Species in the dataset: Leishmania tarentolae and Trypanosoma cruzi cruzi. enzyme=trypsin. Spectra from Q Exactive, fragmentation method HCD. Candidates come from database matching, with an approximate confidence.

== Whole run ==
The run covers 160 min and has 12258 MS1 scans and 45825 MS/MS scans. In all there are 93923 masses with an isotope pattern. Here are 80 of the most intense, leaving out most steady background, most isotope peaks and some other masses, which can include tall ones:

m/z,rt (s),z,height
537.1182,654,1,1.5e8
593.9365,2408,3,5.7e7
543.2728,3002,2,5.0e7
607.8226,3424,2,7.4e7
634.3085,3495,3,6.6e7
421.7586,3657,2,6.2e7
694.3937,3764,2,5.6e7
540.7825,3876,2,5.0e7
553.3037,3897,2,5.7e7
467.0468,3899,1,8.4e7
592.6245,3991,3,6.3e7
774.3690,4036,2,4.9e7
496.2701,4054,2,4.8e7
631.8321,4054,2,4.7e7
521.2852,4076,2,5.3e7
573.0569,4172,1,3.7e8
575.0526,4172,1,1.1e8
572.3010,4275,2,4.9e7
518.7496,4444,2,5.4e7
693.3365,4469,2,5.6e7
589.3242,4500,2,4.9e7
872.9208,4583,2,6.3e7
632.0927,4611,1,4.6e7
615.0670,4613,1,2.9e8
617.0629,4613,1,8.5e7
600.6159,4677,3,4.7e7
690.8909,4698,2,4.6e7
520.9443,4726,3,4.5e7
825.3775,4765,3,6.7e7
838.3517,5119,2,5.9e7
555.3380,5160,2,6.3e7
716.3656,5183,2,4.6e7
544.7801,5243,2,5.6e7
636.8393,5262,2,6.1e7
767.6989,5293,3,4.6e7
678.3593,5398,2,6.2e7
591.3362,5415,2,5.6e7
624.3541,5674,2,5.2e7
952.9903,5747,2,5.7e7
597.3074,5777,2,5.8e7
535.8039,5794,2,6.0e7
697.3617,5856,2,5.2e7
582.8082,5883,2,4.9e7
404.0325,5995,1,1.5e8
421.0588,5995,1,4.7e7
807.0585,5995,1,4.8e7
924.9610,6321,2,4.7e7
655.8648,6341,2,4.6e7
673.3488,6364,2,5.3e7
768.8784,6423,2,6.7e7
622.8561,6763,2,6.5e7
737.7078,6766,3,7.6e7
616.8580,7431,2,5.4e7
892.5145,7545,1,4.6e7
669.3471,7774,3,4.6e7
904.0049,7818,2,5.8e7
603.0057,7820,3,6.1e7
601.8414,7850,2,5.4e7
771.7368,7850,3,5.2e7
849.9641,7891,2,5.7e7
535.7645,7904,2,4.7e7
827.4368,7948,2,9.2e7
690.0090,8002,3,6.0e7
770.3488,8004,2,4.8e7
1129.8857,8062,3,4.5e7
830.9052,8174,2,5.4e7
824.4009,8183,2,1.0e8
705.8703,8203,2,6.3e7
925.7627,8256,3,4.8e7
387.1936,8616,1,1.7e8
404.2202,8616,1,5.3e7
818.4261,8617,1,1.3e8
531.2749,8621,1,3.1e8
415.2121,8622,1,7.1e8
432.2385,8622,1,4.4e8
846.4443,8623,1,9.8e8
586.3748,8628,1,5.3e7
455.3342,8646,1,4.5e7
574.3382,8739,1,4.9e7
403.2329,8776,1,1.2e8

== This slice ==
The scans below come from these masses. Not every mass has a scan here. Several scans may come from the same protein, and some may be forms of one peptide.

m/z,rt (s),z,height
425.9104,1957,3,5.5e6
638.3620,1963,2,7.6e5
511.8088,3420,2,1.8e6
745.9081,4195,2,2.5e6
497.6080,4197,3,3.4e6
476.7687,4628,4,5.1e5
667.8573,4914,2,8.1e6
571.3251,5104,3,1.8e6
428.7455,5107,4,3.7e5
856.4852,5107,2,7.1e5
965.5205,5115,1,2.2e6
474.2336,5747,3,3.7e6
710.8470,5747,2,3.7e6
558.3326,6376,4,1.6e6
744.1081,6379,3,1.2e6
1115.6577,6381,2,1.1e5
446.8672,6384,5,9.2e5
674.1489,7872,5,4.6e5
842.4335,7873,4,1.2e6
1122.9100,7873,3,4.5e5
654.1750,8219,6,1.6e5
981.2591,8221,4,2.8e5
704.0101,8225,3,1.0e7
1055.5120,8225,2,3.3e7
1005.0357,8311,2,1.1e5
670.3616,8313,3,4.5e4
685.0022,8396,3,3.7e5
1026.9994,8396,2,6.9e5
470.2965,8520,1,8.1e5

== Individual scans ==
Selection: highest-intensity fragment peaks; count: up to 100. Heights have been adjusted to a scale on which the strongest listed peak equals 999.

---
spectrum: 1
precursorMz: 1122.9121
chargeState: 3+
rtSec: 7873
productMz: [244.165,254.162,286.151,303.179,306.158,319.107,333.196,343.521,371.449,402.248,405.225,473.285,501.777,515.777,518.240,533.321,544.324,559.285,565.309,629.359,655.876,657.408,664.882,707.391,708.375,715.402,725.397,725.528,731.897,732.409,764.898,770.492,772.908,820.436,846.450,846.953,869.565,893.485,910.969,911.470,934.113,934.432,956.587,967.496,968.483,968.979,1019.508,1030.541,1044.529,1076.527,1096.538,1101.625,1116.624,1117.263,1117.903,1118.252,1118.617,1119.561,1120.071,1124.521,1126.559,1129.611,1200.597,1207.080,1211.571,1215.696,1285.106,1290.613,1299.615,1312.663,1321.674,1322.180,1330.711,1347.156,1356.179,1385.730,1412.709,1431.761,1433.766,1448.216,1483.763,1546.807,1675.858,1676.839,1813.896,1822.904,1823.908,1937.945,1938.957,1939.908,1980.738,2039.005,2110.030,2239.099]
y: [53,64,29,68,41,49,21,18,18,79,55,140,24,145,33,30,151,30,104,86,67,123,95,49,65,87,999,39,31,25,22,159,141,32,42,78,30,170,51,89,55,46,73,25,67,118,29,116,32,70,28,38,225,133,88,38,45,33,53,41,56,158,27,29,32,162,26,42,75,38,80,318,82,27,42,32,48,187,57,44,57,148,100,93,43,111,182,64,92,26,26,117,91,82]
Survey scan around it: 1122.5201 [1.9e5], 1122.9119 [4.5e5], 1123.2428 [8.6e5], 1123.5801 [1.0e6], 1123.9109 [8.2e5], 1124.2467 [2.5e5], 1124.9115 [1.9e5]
Putative IDs:
1) RPLATADPAHVKATDFEDTDVC(+57.02)SVLLAAVQR [0.99]
Source protein: Uncharacterized protein (LtaPh_1504100, A0A640KC04)
Ion assignments: b2+ at 254.16, y2-NH3+ at 286.15, y2+ at 303.18, int(PAH) at 306.16, y3+ at 402.25, int(PAHV) at 405.23, y4+ at 473.29, b10++ at 515.78, int(PAHVK) at 533.32, y5+ at 544.32, b11++ at 565.31, b12++ at 629.36, b13-H2O++ at 655.88, y6+ at 657.41, b13++ at 664.88, b7-H2O+ at 707.39, b7-NH3+ at 708.38, b14++ at 715.40, b7+ at 725.40, y14-H2O++ at 764.90, y7+ at 770.49, b15++ at 772.91, b16++ at 846.45, b16++ isotope at 846.95, y8+ at 869.57, b9+ at 893.49, b17++ at 910.97, b17++ isotope at 911.47, y9+ at 956.59, b18++ at 968.48, b18++ isotope at 968.98, b10+ at 1030.54, b20++ at 1076.53, a11+ at 1101.63, y10+ at 1116.62, y20++ at 1119.56, y20++ isotope at 1120.07, b11+ at 1129.61, y11+ at 1215.70, b24-NH3++ at 1290.61, y24-H2O++ at 1312.66, y24++ at 1321.67, y12+ at 1330.71, b25-NH3++ at 1347.16, y13+ at 1431.76, y14+ at 1546.81, y15+ at 1675.86, y16+ at 1822.90, y16+ isotope at 1823.91, y17+ at 1937.95, y17+ isotope at 1938.96, y18+ at 2039.01, y19+ at 2110.03

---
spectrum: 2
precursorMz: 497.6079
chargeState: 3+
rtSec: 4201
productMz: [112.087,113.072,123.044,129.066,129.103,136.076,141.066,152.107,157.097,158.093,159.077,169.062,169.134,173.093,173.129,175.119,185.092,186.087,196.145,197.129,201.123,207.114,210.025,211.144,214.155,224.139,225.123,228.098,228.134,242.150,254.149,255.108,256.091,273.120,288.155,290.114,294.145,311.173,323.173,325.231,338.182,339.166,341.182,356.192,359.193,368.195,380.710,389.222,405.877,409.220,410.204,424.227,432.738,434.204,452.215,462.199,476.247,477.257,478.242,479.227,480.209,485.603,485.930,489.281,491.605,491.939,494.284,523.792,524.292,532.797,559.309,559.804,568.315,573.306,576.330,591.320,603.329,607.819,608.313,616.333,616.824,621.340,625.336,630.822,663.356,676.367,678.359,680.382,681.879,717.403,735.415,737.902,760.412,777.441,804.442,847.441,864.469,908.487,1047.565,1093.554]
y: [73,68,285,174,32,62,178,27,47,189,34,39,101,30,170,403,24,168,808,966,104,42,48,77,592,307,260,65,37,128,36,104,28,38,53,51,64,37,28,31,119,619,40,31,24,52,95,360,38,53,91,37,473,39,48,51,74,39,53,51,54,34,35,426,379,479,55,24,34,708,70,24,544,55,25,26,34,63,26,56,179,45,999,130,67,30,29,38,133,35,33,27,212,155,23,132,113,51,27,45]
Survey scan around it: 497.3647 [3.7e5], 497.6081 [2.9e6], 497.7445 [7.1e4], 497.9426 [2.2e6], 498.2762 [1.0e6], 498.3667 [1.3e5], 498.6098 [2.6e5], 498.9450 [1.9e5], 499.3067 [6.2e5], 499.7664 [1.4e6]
Putative IDs:
1) QLNASLSPSVYRR [0.99]
Source protein: Uncharacterized protein (LtaPh_1504100, A0A640KC04)
Ion assignments: immonium R-NH3 at 112.09, immonium Y at 136.08, int(AS-H2O) at 141.07, int(SP-CO) at 157.10, y1-NH3+ at 158.09, int(AS) at 159.08, int(SL-CO) at 173.13, y1+ at 175.12, int(SP) at 185.09, int(NA) at 186.09, int(SL) at 201.12, a2+ at 214.16, b2-H2O+ at 224.14, b2-NH3+ at 225.12, int(LN) at 228.13, b2+ at 242.15, int(NAS-H2O) at 255.11, int(NAS) at 273.12, int(SLS) at 288.16, b3-H2O+ at 338.18, b3-NH3+ at 339.17, b3+ at 356.19, int(ASLS) at 359.19, y6-NH3++ at 380.71, y6++ at 389.22, b4-H2O+ at 409.22, b4-NH3+ at 410.20, y7-NH3++ at 424.23, y7++ at 432.74, y3-NH3+ at 477.26, y8++ at 489.28, parent-H2O+++ at 491.61, parent-H2O+++ isotope at 491.94, y3+ at 494.28, y9-H2O++ at 523.79, y9++ at 532.80, y10-H2O++ at 559.31, y10-NH3++ at 559.80, y10++ at 568.32, y4-NH3+ at 576.33, int(PSVYR) at 603.33, y11-H2O++ at 616.33, y11-NH3++ at 616.82, y11++ at 625.34, y5-NH3+ at 663.36, y5+ at 680.38, y12++ at 681.88, y6-NH3+ at 760.41, y6+ at 777.44, y7-NH3+ at 847.44, y7+ at 864.47, y9-NH3+ at 1047.57

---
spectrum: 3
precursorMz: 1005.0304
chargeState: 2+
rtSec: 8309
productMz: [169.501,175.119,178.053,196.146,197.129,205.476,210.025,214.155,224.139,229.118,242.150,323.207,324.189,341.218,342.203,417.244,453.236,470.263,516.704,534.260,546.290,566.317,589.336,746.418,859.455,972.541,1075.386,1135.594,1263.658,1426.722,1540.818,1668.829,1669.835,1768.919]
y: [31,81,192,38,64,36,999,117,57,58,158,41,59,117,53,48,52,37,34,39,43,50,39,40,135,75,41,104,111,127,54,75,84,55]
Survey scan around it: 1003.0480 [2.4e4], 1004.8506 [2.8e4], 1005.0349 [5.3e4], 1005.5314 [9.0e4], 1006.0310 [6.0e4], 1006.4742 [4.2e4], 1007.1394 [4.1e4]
Putative IDs:
1) QLVELYQYLALEEIER [0.99]
Source protein: Uncharacterized protein (LtaPh_1504100, A0A640KC04)
Ion assignments: y1+ at 175.12, a2+ at 214.16, b2-H2O+ at 224.14, int(VE) at 229.12, b2+ at 242.15, b3-H2O+ at 323.21, b3-NH3+ at 324.19, b3+ at 341.22, int(LVE) at 342.20, y3+ at 417.24, b4-NH3+ at 453.24, b4+ at 470.26, int(ELYQ) at 534.26, y4+ at 546.29, b5-NH3+ at 566.32, b6+ at 746.42, y7+ at 859.46, y8+ at 972.54, y9+ at 1135.59, y10+ at 1263.66, y11+ at 1426.72, y13+ at 1668.83, y13+ isotope at 1669.84

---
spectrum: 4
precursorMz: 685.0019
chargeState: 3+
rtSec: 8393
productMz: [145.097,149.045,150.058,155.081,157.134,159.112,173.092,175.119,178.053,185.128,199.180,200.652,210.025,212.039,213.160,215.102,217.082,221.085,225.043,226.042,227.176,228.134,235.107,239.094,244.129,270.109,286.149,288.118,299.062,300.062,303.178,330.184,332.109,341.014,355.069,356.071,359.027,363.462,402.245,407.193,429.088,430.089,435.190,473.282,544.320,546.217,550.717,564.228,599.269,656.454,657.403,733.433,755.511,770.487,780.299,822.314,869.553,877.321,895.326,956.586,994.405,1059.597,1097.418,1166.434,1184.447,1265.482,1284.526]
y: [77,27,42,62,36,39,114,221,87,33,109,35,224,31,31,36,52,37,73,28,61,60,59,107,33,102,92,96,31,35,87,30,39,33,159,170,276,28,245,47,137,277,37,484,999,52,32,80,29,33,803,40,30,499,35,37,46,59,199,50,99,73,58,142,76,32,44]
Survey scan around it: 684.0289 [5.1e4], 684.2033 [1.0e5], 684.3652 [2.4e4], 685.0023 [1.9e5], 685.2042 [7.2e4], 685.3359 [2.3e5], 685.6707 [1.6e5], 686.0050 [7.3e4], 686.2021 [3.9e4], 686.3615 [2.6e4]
Relative to scan 1, the neutral mass is about 1313.73 Da lighter. The peaks in common include that scan's y2+, y3+, y4+, y5+, y6+, y7+, y8+ and y9+.
Putative IDs:
1) ATDFEDTDVCSVLLAAVQR [0.99]
Source protein: Uncharacterized protein (LtaPh_1504100, A0A640KC04)
Ion assignments: a2+ at 145.10, b2-H2O+ at 155.08, int(LA-CO) at 157.13, b2+ at 173.09, y1+ at 175.12, int(LA) at 185.13, int(LL-CO) at 199.18, int(VL) at 213.16, int(DV) at 215.10, int(TD) at 217.08, int(LL) at 227.18, int(VQ) at 228.13, b3-H2O+ at 270.11, y2-NH3+ at 286.15, b3+ at 288.12, y2+ at 303.18, int(DTD) at 332.11, y3+ at 402.25, a4+ at 407.19, b4+ at 435.19, y4+ at 473.28, y5+ at 544.32, b5-H2O+ at 546.22, b5+ at 564.23, y6+ at 657.40, y7+ at 770.49, b7+ at 780.30, y8+ at 869.55, b8-H2O+ at 877.32, b8+ at 895.33, y9+ at 956.59, b9+ at 994.41, y10+ at 1059.60, b11-H2O+ at 1166.43, b11+ at 1184.45

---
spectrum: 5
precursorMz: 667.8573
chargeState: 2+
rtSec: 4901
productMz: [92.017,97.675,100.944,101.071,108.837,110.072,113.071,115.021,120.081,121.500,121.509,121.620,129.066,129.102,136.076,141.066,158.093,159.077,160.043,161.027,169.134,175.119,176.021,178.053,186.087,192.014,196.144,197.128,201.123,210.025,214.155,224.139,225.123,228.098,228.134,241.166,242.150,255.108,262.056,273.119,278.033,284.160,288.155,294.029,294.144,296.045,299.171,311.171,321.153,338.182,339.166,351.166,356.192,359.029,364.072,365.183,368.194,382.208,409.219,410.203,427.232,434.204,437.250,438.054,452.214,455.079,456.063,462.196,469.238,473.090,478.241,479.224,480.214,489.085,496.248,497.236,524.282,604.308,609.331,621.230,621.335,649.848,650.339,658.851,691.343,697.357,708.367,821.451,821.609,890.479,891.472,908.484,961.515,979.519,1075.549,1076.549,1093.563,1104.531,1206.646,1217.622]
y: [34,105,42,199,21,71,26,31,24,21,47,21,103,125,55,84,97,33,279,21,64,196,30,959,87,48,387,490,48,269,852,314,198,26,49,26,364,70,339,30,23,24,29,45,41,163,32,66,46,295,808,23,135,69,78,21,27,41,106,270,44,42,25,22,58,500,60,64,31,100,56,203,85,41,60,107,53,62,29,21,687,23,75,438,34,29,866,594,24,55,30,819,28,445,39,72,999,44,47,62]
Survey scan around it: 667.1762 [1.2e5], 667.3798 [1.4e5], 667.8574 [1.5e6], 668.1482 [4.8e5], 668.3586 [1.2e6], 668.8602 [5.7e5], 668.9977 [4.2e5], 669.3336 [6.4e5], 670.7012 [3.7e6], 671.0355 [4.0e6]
Against scan 2, this peptide measures about 156.10 Da lighter. The peaks in common include scan 2's b2+, b3+ and y1+. Moved by the same mass: scan 2's y3+ to 338.18 (y2+ here), y5+ to 524.28 (y4+ here), y6+ to 621.34 (y5+ here), y7+ to 708.37 (y6+ here).
Putative IDs:
1) QLNASLSPSVYR [0.99]
Source protein: Uncharacterized protein (LtaPh_1504100, A0A640KC04)
Ion assignments: a1+ at 101.07, immonium Y at 136.08, int(AS-H2O) at 141.07, y1-NH3+ at 158.09, int(AS) at 159.08, y1+ at 175.12, int(NA) at 186.09, int(SL) at 201.12, a2+ at 214.16, b2-H2O+ at 224.14, b2-NH3+ at 225.12, int(LN) at 228.13, b2+ at 242.15, int(NAS-H2O) at 255.11, int(NAS) at 273.12, int(PSV) at 284.16, int(SLS) at 288.16, int(LNA) at 299.17, y2-NH3+ at 321.15, y2+ at 338.18, b3-NH3+ at 339.17, b3+ at 356.19, b4-H2O+ at 409.22, b4-NH3+ at 410.20, b4+ at 427.23, y3+ at 437.25, b5-H2O+ at 496.25, b5-NH3+ at 497.24, y4+ at 524.28, y5-NH3+ at 604.31, b6-H2O+ at 609.33, y5+ at 621.34, parent-H2O++ at 658.85, y6-NH3+ at 691.34, b7-NH3+ at 697.36, y6+ at 708.37, y7+ at 821.45, y8-H2O+ at 890.48, y8+ at 908.48, y9-H2O+ at 961.52, y9+ at 979.52, y10-H2O+ at 1075.55, y10+ at 1093.56, y11+ at 1206.65

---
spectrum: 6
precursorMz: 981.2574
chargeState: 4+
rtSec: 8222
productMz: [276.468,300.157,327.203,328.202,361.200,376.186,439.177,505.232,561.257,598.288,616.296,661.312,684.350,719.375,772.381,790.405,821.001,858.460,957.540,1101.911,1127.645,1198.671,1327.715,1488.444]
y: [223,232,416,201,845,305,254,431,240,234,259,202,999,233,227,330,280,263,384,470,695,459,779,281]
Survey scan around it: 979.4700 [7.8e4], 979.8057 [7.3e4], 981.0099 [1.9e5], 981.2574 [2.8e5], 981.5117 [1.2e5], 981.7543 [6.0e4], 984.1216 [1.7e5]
Putative IDs:
1) LFDELTALGARPDIASVETLHTVLEHAAHQPPEWR via the M+2 peak [0.55]
2) LFDELTALGARPDIASVETLHTVLEHAAHQ(+0.98)PPEWR via the M+1 peak [0.05]
Source protein: Uncharacterized protein (LtaPh_1504100, A0A640KC04), if the peptide is right
Ion assignments (best match): int(DIA) at 300.16, y2+ at 361.20, b3+ at 376.19, b4+ at 505.23, y5+ at 684.35, b6+ at 719.38, b7-H2O+ at 772.38, b7+ at 790.41

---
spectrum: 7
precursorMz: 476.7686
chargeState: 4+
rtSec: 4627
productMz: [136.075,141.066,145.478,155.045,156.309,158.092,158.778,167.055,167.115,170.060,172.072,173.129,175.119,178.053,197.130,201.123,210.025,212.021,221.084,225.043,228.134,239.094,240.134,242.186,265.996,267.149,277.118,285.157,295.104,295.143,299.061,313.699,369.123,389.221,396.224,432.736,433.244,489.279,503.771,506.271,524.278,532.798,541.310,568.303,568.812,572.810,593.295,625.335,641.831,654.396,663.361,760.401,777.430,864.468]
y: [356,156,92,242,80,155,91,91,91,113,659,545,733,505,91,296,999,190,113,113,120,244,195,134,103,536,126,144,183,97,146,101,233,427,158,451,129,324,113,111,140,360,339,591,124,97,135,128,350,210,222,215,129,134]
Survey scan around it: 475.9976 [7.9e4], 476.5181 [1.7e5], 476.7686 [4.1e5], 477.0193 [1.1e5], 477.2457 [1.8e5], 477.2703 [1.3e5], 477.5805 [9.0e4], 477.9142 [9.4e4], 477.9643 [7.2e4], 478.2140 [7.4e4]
Putative IDs:
1) GNLKQLNASLSPSVYRR via the M+1 peak [0.99]
Source protein: Uncharacterized protein (LtaPh_1504100, A0A640KC04)
Ion assignments: immonium Y at 136.08, b2-NH3+ at 155.05, y1-NH3+ at 158.09, b2+ at 172.07, int(SL-CO) at 173.13, y1+ at 175.12, int(SL) at 201.12, int(NL) at 228.13, int(LK) at 242.19, b3-H2O+ at 267.15, b3+ at 285.16, y6++ at 389.22, b4-NH3+ at 396.22, y7++ at 432.74, y8++ at 489.28, int(SVYR) at 506.27, b5-NH3+ at 524.28, y9++ at 532.80, b5+ at 541.31, y11++ at 625.34, b6+ at 654.40, y5-NH3+ at 663.36, y6-NH3+ at 760.40, y6+ at 777.43, y7+ at 864.47

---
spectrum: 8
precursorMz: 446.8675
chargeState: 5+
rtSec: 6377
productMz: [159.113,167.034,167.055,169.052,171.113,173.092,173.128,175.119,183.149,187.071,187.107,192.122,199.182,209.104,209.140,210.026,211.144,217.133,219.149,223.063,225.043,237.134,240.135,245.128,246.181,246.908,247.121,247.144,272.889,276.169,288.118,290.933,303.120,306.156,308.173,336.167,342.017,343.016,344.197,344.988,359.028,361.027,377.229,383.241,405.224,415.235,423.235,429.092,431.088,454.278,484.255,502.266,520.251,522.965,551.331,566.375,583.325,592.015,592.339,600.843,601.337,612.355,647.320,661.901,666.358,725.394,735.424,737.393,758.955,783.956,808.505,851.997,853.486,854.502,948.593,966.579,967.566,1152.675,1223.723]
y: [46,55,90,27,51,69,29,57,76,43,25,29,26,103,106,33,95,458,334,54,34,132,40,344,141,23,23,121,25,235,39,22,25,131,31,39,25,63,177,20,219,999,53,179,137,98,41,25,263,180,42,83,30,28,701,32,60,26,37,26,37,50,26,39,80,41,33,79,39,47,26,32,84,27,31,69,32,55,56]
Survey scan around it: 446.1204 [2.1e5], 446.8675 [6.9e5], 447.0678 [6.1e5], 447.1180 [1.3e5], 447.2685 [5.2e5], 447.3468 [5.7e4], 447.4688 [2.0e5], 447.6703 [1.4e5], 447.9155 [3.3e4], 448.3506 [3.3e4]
Putative IDs:
1) IPFVASVLKRPLATADPAHVK [0.99]
Source protein: Uncharacterized protein (LtaPh_1504100, A0A640KC04)
Ion assignments: a2+ at 183.15, y3++ at 192.12, b2+ at 211.14, y2+ at 246.18, y5++ at 276.17, int(TAD) at 288.12, int(PAH) at 306.16, int(AHV) at 308.17, int(PFV) at 344.20, y3+ at 383.24, int(PAHV) at 405.22, int(PFVA) at 415.24, y4+ at 454.28, int(PFVAS) at 502.27, y5+ at 551.33, y17+++ at 592.02, int(PFVASV) at 601.34, y6+ at 666.36, y7+ at 737.39, y14++ at 758.96, y16++ at 852.00

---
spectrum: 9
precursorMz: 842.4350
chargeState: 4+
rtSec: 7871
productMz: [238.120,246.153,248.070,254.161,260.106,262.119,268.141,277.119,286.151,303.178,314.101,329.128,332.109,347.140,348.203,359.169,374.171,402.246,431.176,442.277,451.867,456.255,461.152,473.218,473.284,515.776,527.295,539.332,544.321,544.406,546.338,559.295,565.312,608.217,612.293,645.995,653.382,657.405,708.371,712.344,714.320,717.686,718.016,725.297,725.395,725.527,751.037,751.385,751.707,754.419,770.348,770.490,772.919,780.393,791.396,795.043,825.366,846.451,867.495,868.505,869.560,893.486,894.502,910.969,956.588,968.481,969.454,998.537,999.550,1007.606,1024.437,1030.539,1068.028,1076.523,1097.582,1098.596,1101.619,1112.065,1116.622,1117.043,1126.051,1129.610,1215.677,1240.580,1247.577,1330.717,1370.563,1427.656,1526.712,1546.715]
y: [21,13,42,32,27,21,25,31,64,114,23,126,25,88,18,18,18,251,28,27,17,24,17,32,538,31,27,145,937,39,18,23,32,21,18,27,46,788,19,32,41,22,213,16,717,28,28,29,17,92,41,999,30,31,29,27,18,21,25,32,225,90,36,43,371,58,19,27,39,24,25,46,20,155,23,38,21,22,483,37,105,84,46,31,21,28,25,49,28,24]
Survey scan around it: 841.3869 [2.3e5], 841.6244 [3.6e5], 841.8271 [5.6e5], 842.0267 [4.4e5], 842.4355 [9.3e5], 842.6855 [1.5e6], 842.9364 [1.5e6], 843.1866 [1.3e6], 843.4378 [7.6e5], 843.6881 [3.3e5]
Same neutral mass as scan 1, in a different charge state and at about the same time. Recurring here: scan 1's y5+, y6+, y7+, y8+, y9+, y10+, y11+ and y12+.
Putative IDs:
1) RPLATADPAHVKATDFEDTDVC(+57.02)SVLLAAVQR [0.99]
Source protein: Uncharacterized protein (LtaPh_1504100, A0A640KC04)
Ion assignments: int(C(+57.02)S) at 248.07, b2+ at 254.16, int(VC(+57.02)) at 260.11, int(FE) at 277.12, y2-NH3+ at 286.15, y2+ at 303.18, int(DTD-H2O) at 314.10, int(VC(+57.02)S-H2O) at 329.13, int(DTD) at 332.11, int(VC(+57.02)S) at 347.14, y3+ at 402.25, int(DTDV) at 431.18, y4-NH3+ at 456.26, int(EDTD) at 461.15, y4+ at 473.28, b10++ at 515.78, y5-NH3+ at 527.30, b5+ at 539.33, y5+ at 544.32, b11++ at 565.31, b18+++ at 646.00, y6+ at 657.41, b7-NH3+ at 708.37, b20+++ at 718.02, b7+ at 725.40, b21+++ at 751.04, y7+ at 770.49, b15++ at 772.92, b16++ at 846.45, y8+ at 869.56, b9+ at 893.49, b17++ at 910.97, y9+ at 956.59, b18++ at 968.48, b10+ at 1030.54, b20++ at 1076.52, a11+ at 1101.62, y10+ at 1116.62, b21-H2O++ at 1117.04, b21++ at 1126.05, b11+ at 1129.61, y11+ at 1215.68, b23-H2O++ at 1240.58, y12+ at 1330.72

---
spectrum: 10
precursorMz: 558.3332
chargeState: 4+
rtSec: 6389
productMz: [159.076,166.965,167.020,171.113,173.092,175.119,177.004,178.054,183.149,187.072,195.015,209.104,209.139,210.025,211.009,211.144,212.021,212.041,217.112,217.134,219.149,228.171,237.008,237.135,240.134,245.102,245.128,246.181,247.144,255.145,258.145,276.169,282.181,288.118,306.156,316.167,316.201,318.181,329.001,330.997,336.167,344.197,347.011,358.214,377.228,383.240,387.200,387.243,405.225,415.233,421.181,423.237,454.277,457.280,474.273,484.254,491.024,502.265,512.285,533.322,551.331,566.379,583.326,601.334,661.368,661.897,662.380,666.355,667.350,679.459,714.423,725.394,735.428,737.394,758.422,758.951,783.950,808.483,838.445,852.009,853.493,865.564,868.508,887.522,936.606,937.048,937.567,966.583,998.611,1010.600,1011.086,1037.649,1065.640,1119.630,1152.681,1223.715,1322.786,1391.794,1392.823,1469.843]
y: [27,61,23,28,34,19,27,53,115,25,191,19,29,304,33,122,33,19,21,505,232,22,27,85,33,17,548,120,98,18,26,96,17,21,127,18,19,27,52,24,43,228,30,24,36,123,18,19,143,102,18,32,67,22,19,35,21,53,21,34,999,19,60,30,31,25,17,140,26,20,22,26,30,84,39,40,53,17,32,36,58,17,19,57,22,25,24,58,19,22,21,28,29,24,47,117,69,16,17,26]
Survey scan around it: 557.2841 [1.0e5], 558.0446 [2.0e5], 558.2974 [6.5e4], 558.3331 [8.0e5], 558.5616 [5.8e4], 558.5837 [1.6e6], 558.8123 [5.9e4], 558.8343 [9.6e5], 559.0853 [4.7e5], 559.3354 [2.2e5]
The same neutral mass as scan 8, in a different charge state and at about the same time. Shared peaks include scan 8's y3+, y4+, y5+, y5++, y6+, y7+, y14++ and y16++.
Putative IDs:
1) IPFVASVLKRPLATADPAHVK [0.99]
Source protein: Uncharacterized protein (LtaPh_1504100, A0A640KC04)
Ion assignments: a2+ at 183.15, b2+ at 211.14, y2-H2O+ at 228.17, int(VAS-H2O) at 240.13, y2+ at 246.18, int(VAS) at 258.15, y5++ at 276.17, int(PLA) at 282.18, int(TAD) at 288.12, int(PAH) at 306.16, int(FVA) at 318.18, int(PFV) at 344.20, b3+ at 358.21, y3+ at 383.24, int(PAHV) at 405.23, int(PFVA) at 415.23, int(DPAH) at 421.18, y4+ at 454.28, b4+ at 457.28, int(PFVAS) at 502.27, y5+ at 551.33, int(PFVASV) at 601.33, b19+++ at 662.38, y6+ at 666.36, b7+ at 714.42, y7+ at 737.39, y14++ at 758.95, y15++ at 808.48, y8+ at 838.45, y16++ at 852.01, y17++ at 887.52, y18++ at 937.05, y19++ at 1010.60, y11+ at 1119.63

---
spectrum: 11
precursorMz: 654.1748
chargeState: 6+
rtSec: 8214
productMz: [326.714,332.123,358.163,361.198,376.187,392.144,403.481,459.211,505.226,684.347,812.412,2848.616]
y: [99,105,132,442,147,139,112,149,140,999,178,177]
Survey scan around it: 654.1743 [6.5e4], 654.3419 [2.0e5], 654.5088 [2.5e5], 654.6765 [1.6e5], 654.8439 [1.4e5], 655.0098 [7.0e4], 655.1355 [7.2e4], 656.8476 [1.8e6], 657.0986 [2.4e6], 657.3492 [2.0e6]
Putative IDs:
1) LFDELTALGARPDIASVETLHTVLEHAAHQPPEWR [0.60]
Source protein: Uncharacterized protein (LtaPh_1504100, A0A640KC04), if the peptide is right
Ion assignments: int(DEL) at 358.16, y2+ at 361.20, b3+ at 376.19, int(FDE) at 392.14, int(DELT) at 459.21, b4+ at 505.23, y5+ at 684.35, y6+ at 812.41

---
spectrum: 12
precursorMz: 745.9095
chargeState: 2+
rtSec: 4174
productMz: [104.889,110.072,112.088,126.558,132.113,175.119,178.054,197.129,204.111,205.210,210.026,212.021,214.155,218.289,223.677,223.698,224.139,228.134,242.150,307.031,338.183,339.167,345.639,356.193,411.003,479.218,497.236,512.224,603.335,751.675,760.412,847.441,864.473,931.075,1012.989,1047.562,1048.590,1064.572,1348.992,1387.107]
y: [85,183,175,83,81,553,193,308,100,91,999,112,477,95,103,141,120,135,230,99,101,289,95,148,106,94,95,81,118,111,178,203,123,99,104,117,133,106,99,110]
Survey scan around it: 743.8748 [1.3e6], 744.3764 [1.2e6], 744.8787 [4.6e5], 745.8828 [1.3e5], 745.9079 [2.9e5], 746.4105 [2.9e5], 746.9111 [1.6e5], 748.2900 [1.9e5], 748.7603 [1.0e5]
The same neutral mass as scan 2, at another charge and at about the same time. Recurring here: that scan's b2+, b3+, y1+ and y7+.
Putative IDs:
1) QLNASLSPSVYRR [0.90]
Source protein: Uncharacterized protein (LtaPh_1504100, A0A640KC04)
Ion assignments: immonium R-NH3 at 112.09, y1+ at 175.12, a2+ at 214.16, b2-H2O+ at 224.14, b2+ at 242.15, b3-H2O+ at 338.18, b3-NH3+ at 339.17, b3+ at 356.19, b5-NH3+ at 497.24, y6-NH3+ at 760.41, y7-NH3+ at 847.44, y7+ at 864.47, y9-NH3+ at 1047.56

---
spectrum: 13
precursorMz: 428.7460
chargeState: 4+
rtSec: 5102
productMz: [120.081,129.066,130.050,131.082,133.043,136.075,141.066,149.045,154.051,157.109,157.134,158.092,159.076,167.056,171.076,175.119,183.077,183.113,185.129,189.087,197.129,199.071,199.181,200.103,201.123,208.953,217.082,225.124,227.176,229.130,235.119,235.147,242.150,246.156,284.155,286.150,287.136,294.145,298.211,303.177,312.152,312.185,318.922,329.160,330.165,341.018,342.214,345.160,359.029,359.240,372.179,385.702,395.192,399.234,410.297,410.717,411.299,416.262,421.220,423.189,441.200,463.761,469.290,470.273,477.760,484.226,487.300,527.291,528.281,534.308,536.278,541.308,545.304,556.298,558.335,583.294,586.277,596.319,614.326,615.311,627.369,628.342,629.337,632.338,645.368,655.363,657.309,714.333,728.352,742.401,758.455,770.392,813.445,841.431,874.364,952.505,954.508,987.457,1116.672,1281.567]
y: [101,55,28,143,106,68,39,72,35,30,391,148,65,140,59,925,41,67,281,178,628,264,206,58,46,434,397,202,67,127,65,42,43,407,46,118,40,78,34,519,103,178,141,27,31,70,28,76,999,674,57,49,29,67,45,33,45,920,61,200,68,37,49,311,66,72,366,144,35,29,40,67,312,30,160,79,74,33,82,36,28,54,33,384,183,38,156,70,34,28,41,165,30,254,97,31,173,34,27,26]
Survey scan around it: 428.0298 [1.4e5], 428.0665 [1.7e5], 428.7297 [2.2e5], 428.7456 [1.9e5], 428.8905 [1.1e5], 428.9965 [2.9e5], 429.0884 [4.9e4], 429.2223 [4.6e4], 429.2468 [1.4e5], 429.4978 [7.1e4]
Putative IDs:
1) LAPHHVDALLSAQIAR [0.99]
Source protein: Uncharacterized protein (LtaPh_1504100, A0A640KC04)
Ion assignments: y1-H2O+ at 157.11, a2+ at 157.13, y1-NH3+ at 158.09, y1+ at 175.12, b2+ at 185.13, y2-NH3+ at 229.13, y2+ at 246.16, int(SAQ) at 287.14, int(ALL) at 298.21, y3-NH3+ at 342.21, y3+ at 359.24, int(PHH) at 372.18, b7++ at 385.70, b8++ at 421.22, y4-H2O+ at 469.29, y4-NH3+ at 470.27, b9++ at 477.76, y4+ at 487.30, b10++ at 534.31, y5-NH3+ at 541.31, b5+ at 556.30, y5+ at 558.34, int(PHHVD) at 586.28, a6+ at 627.37, y6-NH3+ at 628.34, y6+ at 645.37, b6+ at 655.36, int(PHHVDA) at 657.31, a7+ at 742.40, y7+ at 758.46, b7+ at 770.39, b8+ at 841.43, b9+ at 954.51

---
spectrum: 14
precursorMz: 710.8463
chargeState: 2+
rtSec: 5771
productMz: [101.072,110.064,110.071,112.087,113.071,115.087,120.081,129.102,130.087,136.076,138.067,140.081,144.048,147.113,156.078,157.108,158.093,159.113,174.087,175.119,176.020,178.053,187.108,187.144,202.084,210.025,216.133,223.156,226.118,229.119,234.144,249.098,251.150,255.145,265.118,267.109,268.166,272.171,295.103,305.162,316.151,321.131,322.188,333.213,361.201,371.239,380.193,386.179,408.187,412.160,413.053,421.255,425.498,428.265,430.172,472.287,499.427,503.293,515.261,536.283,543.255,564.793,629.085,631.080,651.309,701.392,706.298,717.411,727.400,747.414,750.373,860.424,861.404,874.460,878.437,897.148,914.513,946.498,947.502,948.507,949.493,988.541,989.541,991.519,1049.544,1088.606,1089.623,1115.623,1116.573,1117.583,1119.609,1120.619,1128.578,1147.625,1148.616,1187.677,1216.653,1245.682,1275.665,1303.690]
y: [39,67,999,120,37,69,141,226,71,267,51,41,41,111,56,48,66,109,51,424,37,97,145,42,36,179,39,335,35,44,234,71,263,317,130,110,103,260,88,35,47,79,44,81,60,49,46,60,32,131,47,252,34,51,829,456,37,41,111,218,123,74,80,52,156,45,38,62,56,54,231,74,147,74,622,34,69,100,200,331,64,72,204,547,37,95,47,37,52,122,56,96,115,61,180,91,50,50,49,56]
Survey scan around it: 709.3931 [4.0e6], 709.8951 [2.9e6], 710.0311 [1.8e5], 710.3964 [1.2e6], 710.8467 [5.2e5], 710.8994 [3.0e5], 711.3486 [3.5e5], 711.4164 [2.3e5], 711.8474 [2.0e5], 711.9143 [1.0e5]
Putative IDs:
1) YEHIQVDDVFR [0.99]
Source protein: Uncharacterized protein (LtaPh_1504100, A0A640KC04)
Ion assignments: immonium Q at 101.07, immonium H at 110.07, immonium R-NH3 at 112.09, immonium F at 120.08, immonium Y at 136.08, y1-H2O+ at 157.11, y1-NH3+ at 158.09, y1+ at 175.12, int(HI-CO) at 223.16, int(EH-H2O) at 249.10, int(HI) at 251.15, a2+ at 265.12, int(EH) at 267.11, y2-NH3+ at 305.16, y2+ at 322.19, int(EHI) at 380.19, b3-H2O+ at 412.16, y3+ at 421.26, b3+ at 430.17, a4+ at 515.26, y4+ at 536.28, b4+ at 543.26, y9++ at 564.79, y5+ at 651.31, y6+ at 750.37, y7-H2O+ at 860.42, y7-NH3+ at 861.40, y7+ at 878.44, y8+ at 991.52, y9+ at 1128.58

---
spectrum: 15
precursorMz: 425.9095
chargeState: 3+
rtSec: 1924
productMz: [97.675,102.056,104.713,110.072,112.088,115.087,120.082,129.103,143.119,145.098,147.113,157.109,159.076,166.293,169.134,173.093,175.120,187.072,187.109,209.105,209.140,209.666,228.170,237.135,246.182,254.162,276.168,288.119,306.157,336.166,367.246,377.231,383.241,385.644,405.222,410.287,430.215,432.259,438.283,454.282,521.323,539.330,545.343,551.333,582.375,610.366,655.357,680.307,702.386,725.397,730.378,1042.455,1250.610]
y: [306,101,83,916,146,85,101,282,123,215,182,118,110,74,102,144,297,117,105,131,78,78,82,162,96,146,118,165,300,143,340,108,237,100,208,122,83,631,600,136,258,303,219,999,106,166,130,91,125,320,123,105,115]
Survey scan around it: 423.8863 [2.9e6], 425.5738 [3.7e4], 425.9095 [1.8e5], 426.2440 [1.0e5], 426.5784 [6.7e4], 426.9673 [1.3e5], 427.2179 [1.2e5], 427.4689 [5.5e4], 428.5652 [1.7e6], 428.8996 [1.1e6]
Relative to scan 8, the neutral mass is about 954.59 Da lighter. Recurring here: scan 8's y2+, y3+, y4+, y5+ and y5++.
Putative IDs:
1) RPLATADPAHVK [0.99]
Source protein: Uncharacterized protein (LtaPh_1504100, A0A640KC04)
Ion assignments: immonium H at 110.07, immonium R-NH3 at 112.09, y1-H2O+ at 129.10, int(AT-CO) at 145.10, y1+ at 147.11, int(AD-CO) at 159.08, int(AT) at 173.09, b3-H2O++ at 175.12, int(AD) at 187.07, int(AH) at 209.11, y2-H2O+ at 228.17, b2-NH3+ at 237.14, y2+ at 246.18, b2+ at 254.16, y5++ at 276.17, int(TAD) at 288.12, int(PAH) at 306.16, b3+ at 367.25, y3+ at 383.24, a4+ at 410.29, b4+ at 438.28, y4+ at 454.28, b5-H2O+ at 521.32, b5+ at 539.33, y5+ at 551.33, a6+ at 582.38, b6+ at 610.37, b7+ at 725.40

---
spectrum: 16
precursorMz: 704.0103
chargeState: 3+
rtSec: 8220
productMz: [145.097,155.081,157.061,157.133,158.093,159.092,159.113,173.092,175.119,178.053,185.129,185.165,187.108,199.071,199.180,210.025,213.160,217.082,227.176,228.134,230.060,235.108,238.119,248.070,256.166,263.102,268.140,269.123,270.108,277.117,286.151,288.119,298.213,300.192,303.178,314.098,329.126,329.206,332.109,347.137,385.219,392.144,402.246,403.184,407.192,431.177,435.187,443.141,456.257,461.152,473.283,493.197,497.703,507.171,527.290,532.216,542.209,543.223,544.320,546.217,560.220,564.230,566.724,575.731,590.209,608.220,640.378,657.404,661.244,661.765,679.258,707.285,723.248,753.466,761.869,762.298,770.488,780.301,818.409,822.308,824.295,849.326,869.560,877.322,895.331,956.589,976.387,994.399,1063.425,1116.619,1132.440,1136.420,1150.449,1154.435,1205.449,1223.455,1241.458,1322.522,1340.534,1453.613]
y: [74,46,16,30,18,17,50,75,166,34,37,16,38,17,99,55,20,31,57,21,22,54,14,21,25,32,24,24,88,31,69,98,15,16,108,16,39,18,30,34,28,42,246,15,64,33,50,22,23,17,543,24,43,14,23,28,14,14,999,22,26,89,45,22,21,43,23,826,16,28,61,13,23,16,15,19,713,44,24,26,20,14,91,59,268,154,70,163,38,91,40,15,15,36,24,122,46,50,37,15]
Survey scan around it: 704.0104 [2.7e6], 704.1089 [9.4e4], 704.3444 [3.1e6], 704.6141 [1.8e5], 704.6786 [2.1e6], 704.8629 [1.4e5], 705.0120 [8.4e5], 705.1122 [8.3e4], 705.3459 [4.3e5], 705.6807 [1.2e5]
Relative to scan 4, this peptide measures about 57.03 Da heavier. Recurring here: scan 4's y2+, y3+, y4+, y5+, y6+, y7+, y8+ and y9+. Moved by the same mass: that scan's b11+ to 1241.46, y10+ to 1116.62.
Putative IDs:
1) ATDFEDTDVC(+57.02)SVLLAAVQR [0.99]
Source protein: Uncharacterized protein (LtaPh_1504100, A0A640KC04)
Ion assignments: a2+ at 145.10, b2-H2O+ at 155.08, int(LA-CO) at 157.13, y1-NH3+ at 158.09, int(SV-CO) at 159.11, b2+ at 173.09, y1+ at 175.12, int(LA) at 185.13, int(VL-CO) at 185.17, int(SV) at 187.11, int(TD-H2O) at 199.07, int(LL-CO) at 199.18, int(VL) at 213.16, int(TD) at 217.08, int(LL) at 227.18, int(VQ) at 228.13, int(C(+57.02)S-H2O) at 230.06, int(DF-CO) at 235.11, int(C(+57.02)S) at 248.07, int(LAA) at 256.17, int(DF) at 263.10, b3-H2O+ at 270.11, int(FE) at 277.12, y2-NH3+ at 286.15, b3+ at 288.12, int(LLA) at 298.21, int(SVL) at 300.19, y2+ at 303.18, int(DTD-H2O) at 314.10, int(VC(+57.02)S-H2O) at 329.13, y6++ at 329.21, int(DTD) at 332.11, int(VC(+57.02)S) at 347.14, y3-NH3+ at 385.22, int(DFE) at 392.14, y3+ at 402.25, a4+ at 407.19, int(DTDV) at 431.18, b4+ at 435.19, y4-NH3+ at 456.26, int(EDTD) at 461.15, y4+ at 473.28, int(DFED) at 507.17, y5-NH3+ at 527.29, y5+ at 544.32, b5-H2O+ at 546.22, b5+ at 564.23, y6-NH3+ at 640.38, y6+ at 657.40, b6-H2O+ at 661.24, b6+ at 679.26, y7-NH3+ at 753.47, b7-H2O+ at 762.30, y7+ at 770.49, b7+ at 780.30, y8+ at 869.56, b8-H2O+ at 877.32, b8+ at 895.33, y9+ at 956.59, b9-H2O+ at 976.39, b9+ at 994.40, y10+ at 1116.62, b10-H2O+ at 1136.42, b10+ at 1154.44, b11-H2O+ at 1223.46, b11+ at 1241.46, b12-H2O+ at 1322.52, b12+ at 1340.53, b13+ at 1453.61

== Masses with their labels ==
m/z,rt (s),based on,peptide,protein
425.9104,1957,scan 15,RPLATADPAHVK,Uncharacterized protein (A0A640KC04)
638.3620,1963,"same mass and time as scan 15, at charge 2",RPLATADPAHVK,Uncharacterized protein (A0A640KC04)
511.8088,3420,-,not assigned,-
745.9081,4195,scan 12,QLNASLSPSVYRR,Uncharacterized protein (A0A640KC04)
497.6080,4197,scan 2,QLNASLSPSVYRR,Uncharacterized protein (A0A640KC04)
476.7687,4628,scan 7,GNLKQLNASLSPSVYRR via the M+1 peak,Uncharacterized protein (A0A640KC04)
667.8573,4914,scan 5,QLNASLSPSVYR,Uncharacterized protein (A0A640KC04)
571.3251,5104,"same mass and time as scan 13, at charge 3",LAPHHVDALLSAQIAR,Uncharacterized protein (A0A640KC04)
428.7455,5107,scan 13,LAPHHVDALLSAQIAR,Uncharacterized protein (A0A640KC04)
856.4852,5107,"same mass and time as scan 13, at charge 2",LAPHHVDALLSAQIAR,Uncharacterized protein (A0A640KC04)
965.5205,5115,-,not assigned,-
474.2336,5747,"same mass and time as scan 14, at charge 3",YEHIQVDDVFR,Uncharacterized protein (A0A640KC04)
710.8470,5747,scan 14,YEHIQVDDVFR,Uncharacterized protein (A0A640KC04)
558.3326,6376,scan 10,IPFVASVLKRPLATADPAHVK,Uncharacterized protein (A0A640KC04)
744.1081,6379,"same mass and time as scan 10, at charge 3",IPFVASVLKRPLATADPAHVK,Uncharacterized protein (A0A640KC04)
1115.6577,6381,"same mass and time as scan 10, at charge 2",IPFVASVLKRPLATADPAHVK,Uncharacterized protein (A0A640KC04)
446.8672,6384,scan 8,IPFVASVLKRPLATADPAHVK,Uncharacterized protein (A0A640KC04)
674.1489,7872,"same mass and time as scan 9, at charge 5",RPLATADPAHVKATDFEDTDVC(+57.02)SVLLAAVQR,Uncharacterized protein (A0A640KC04)
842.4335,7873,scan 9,RPLATADPAHVKATDFEDTDVC(+57.02)SVLLAAVQR,Uncharacterized protein (A0A640KC04)
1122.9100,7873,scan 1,RPLATADPAHVKATDFEDTDVC(+57.02)SVLLAAVQR,Uncharacterized protein (A0A640KC04)
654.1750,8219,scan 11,LFDELTALGARPDIASVETLHTVLEHAAHQPPEWR (uncertain),"Uncharacterized protein (A0A640KC04), if the peptide is right"
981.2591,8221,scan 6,LFDELTALGARPDIASVETLHTVLEHAAHQPPEWR via the M+2 peak (uncertain),"Uncharacterized protein (A0A640KC04), if the peptide is right"
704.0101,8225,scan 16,ATDFEDTDVC(+57.02)SVLLAAVQR,Uncharacterized protein (A0A640KC04)
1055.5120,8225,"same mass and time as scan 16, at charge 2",ATDFEDTDVC(+57.02)SVLLAAVQR,Uncharacterized protein (A0A640KC04)
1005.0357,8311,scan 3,QLVELYQYLALEEIER,Uncharacterized protein (A0A640KC04)
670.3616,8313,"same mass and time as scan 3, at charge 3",QLVELYQYLALEEIER,Uncharacterized protein (A0A640KC04)
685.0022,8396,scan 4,ATDFEDTDVCSVLLAAVQR,Uncharacterized protein (A0A640KC04)
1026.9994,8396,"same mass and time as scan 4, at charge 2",ATDFEDTDVCSVLLAAVQR,Uncharacterized protein (A0A640KC04)
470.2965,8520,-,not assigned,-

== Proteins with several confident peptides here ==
- Scans 1, 2, 3, 4, 5, 7, 8, 9, 10, 12, 13, 14, 15 and 16: 10 peptides of Uncharacterized protein (LtaPh_1504100, A0A640KC04). These scans cover residues 112-122, 163-194, 197-213 and 252-291 of its 686 residues. Scans 6 and 11 may belong here too.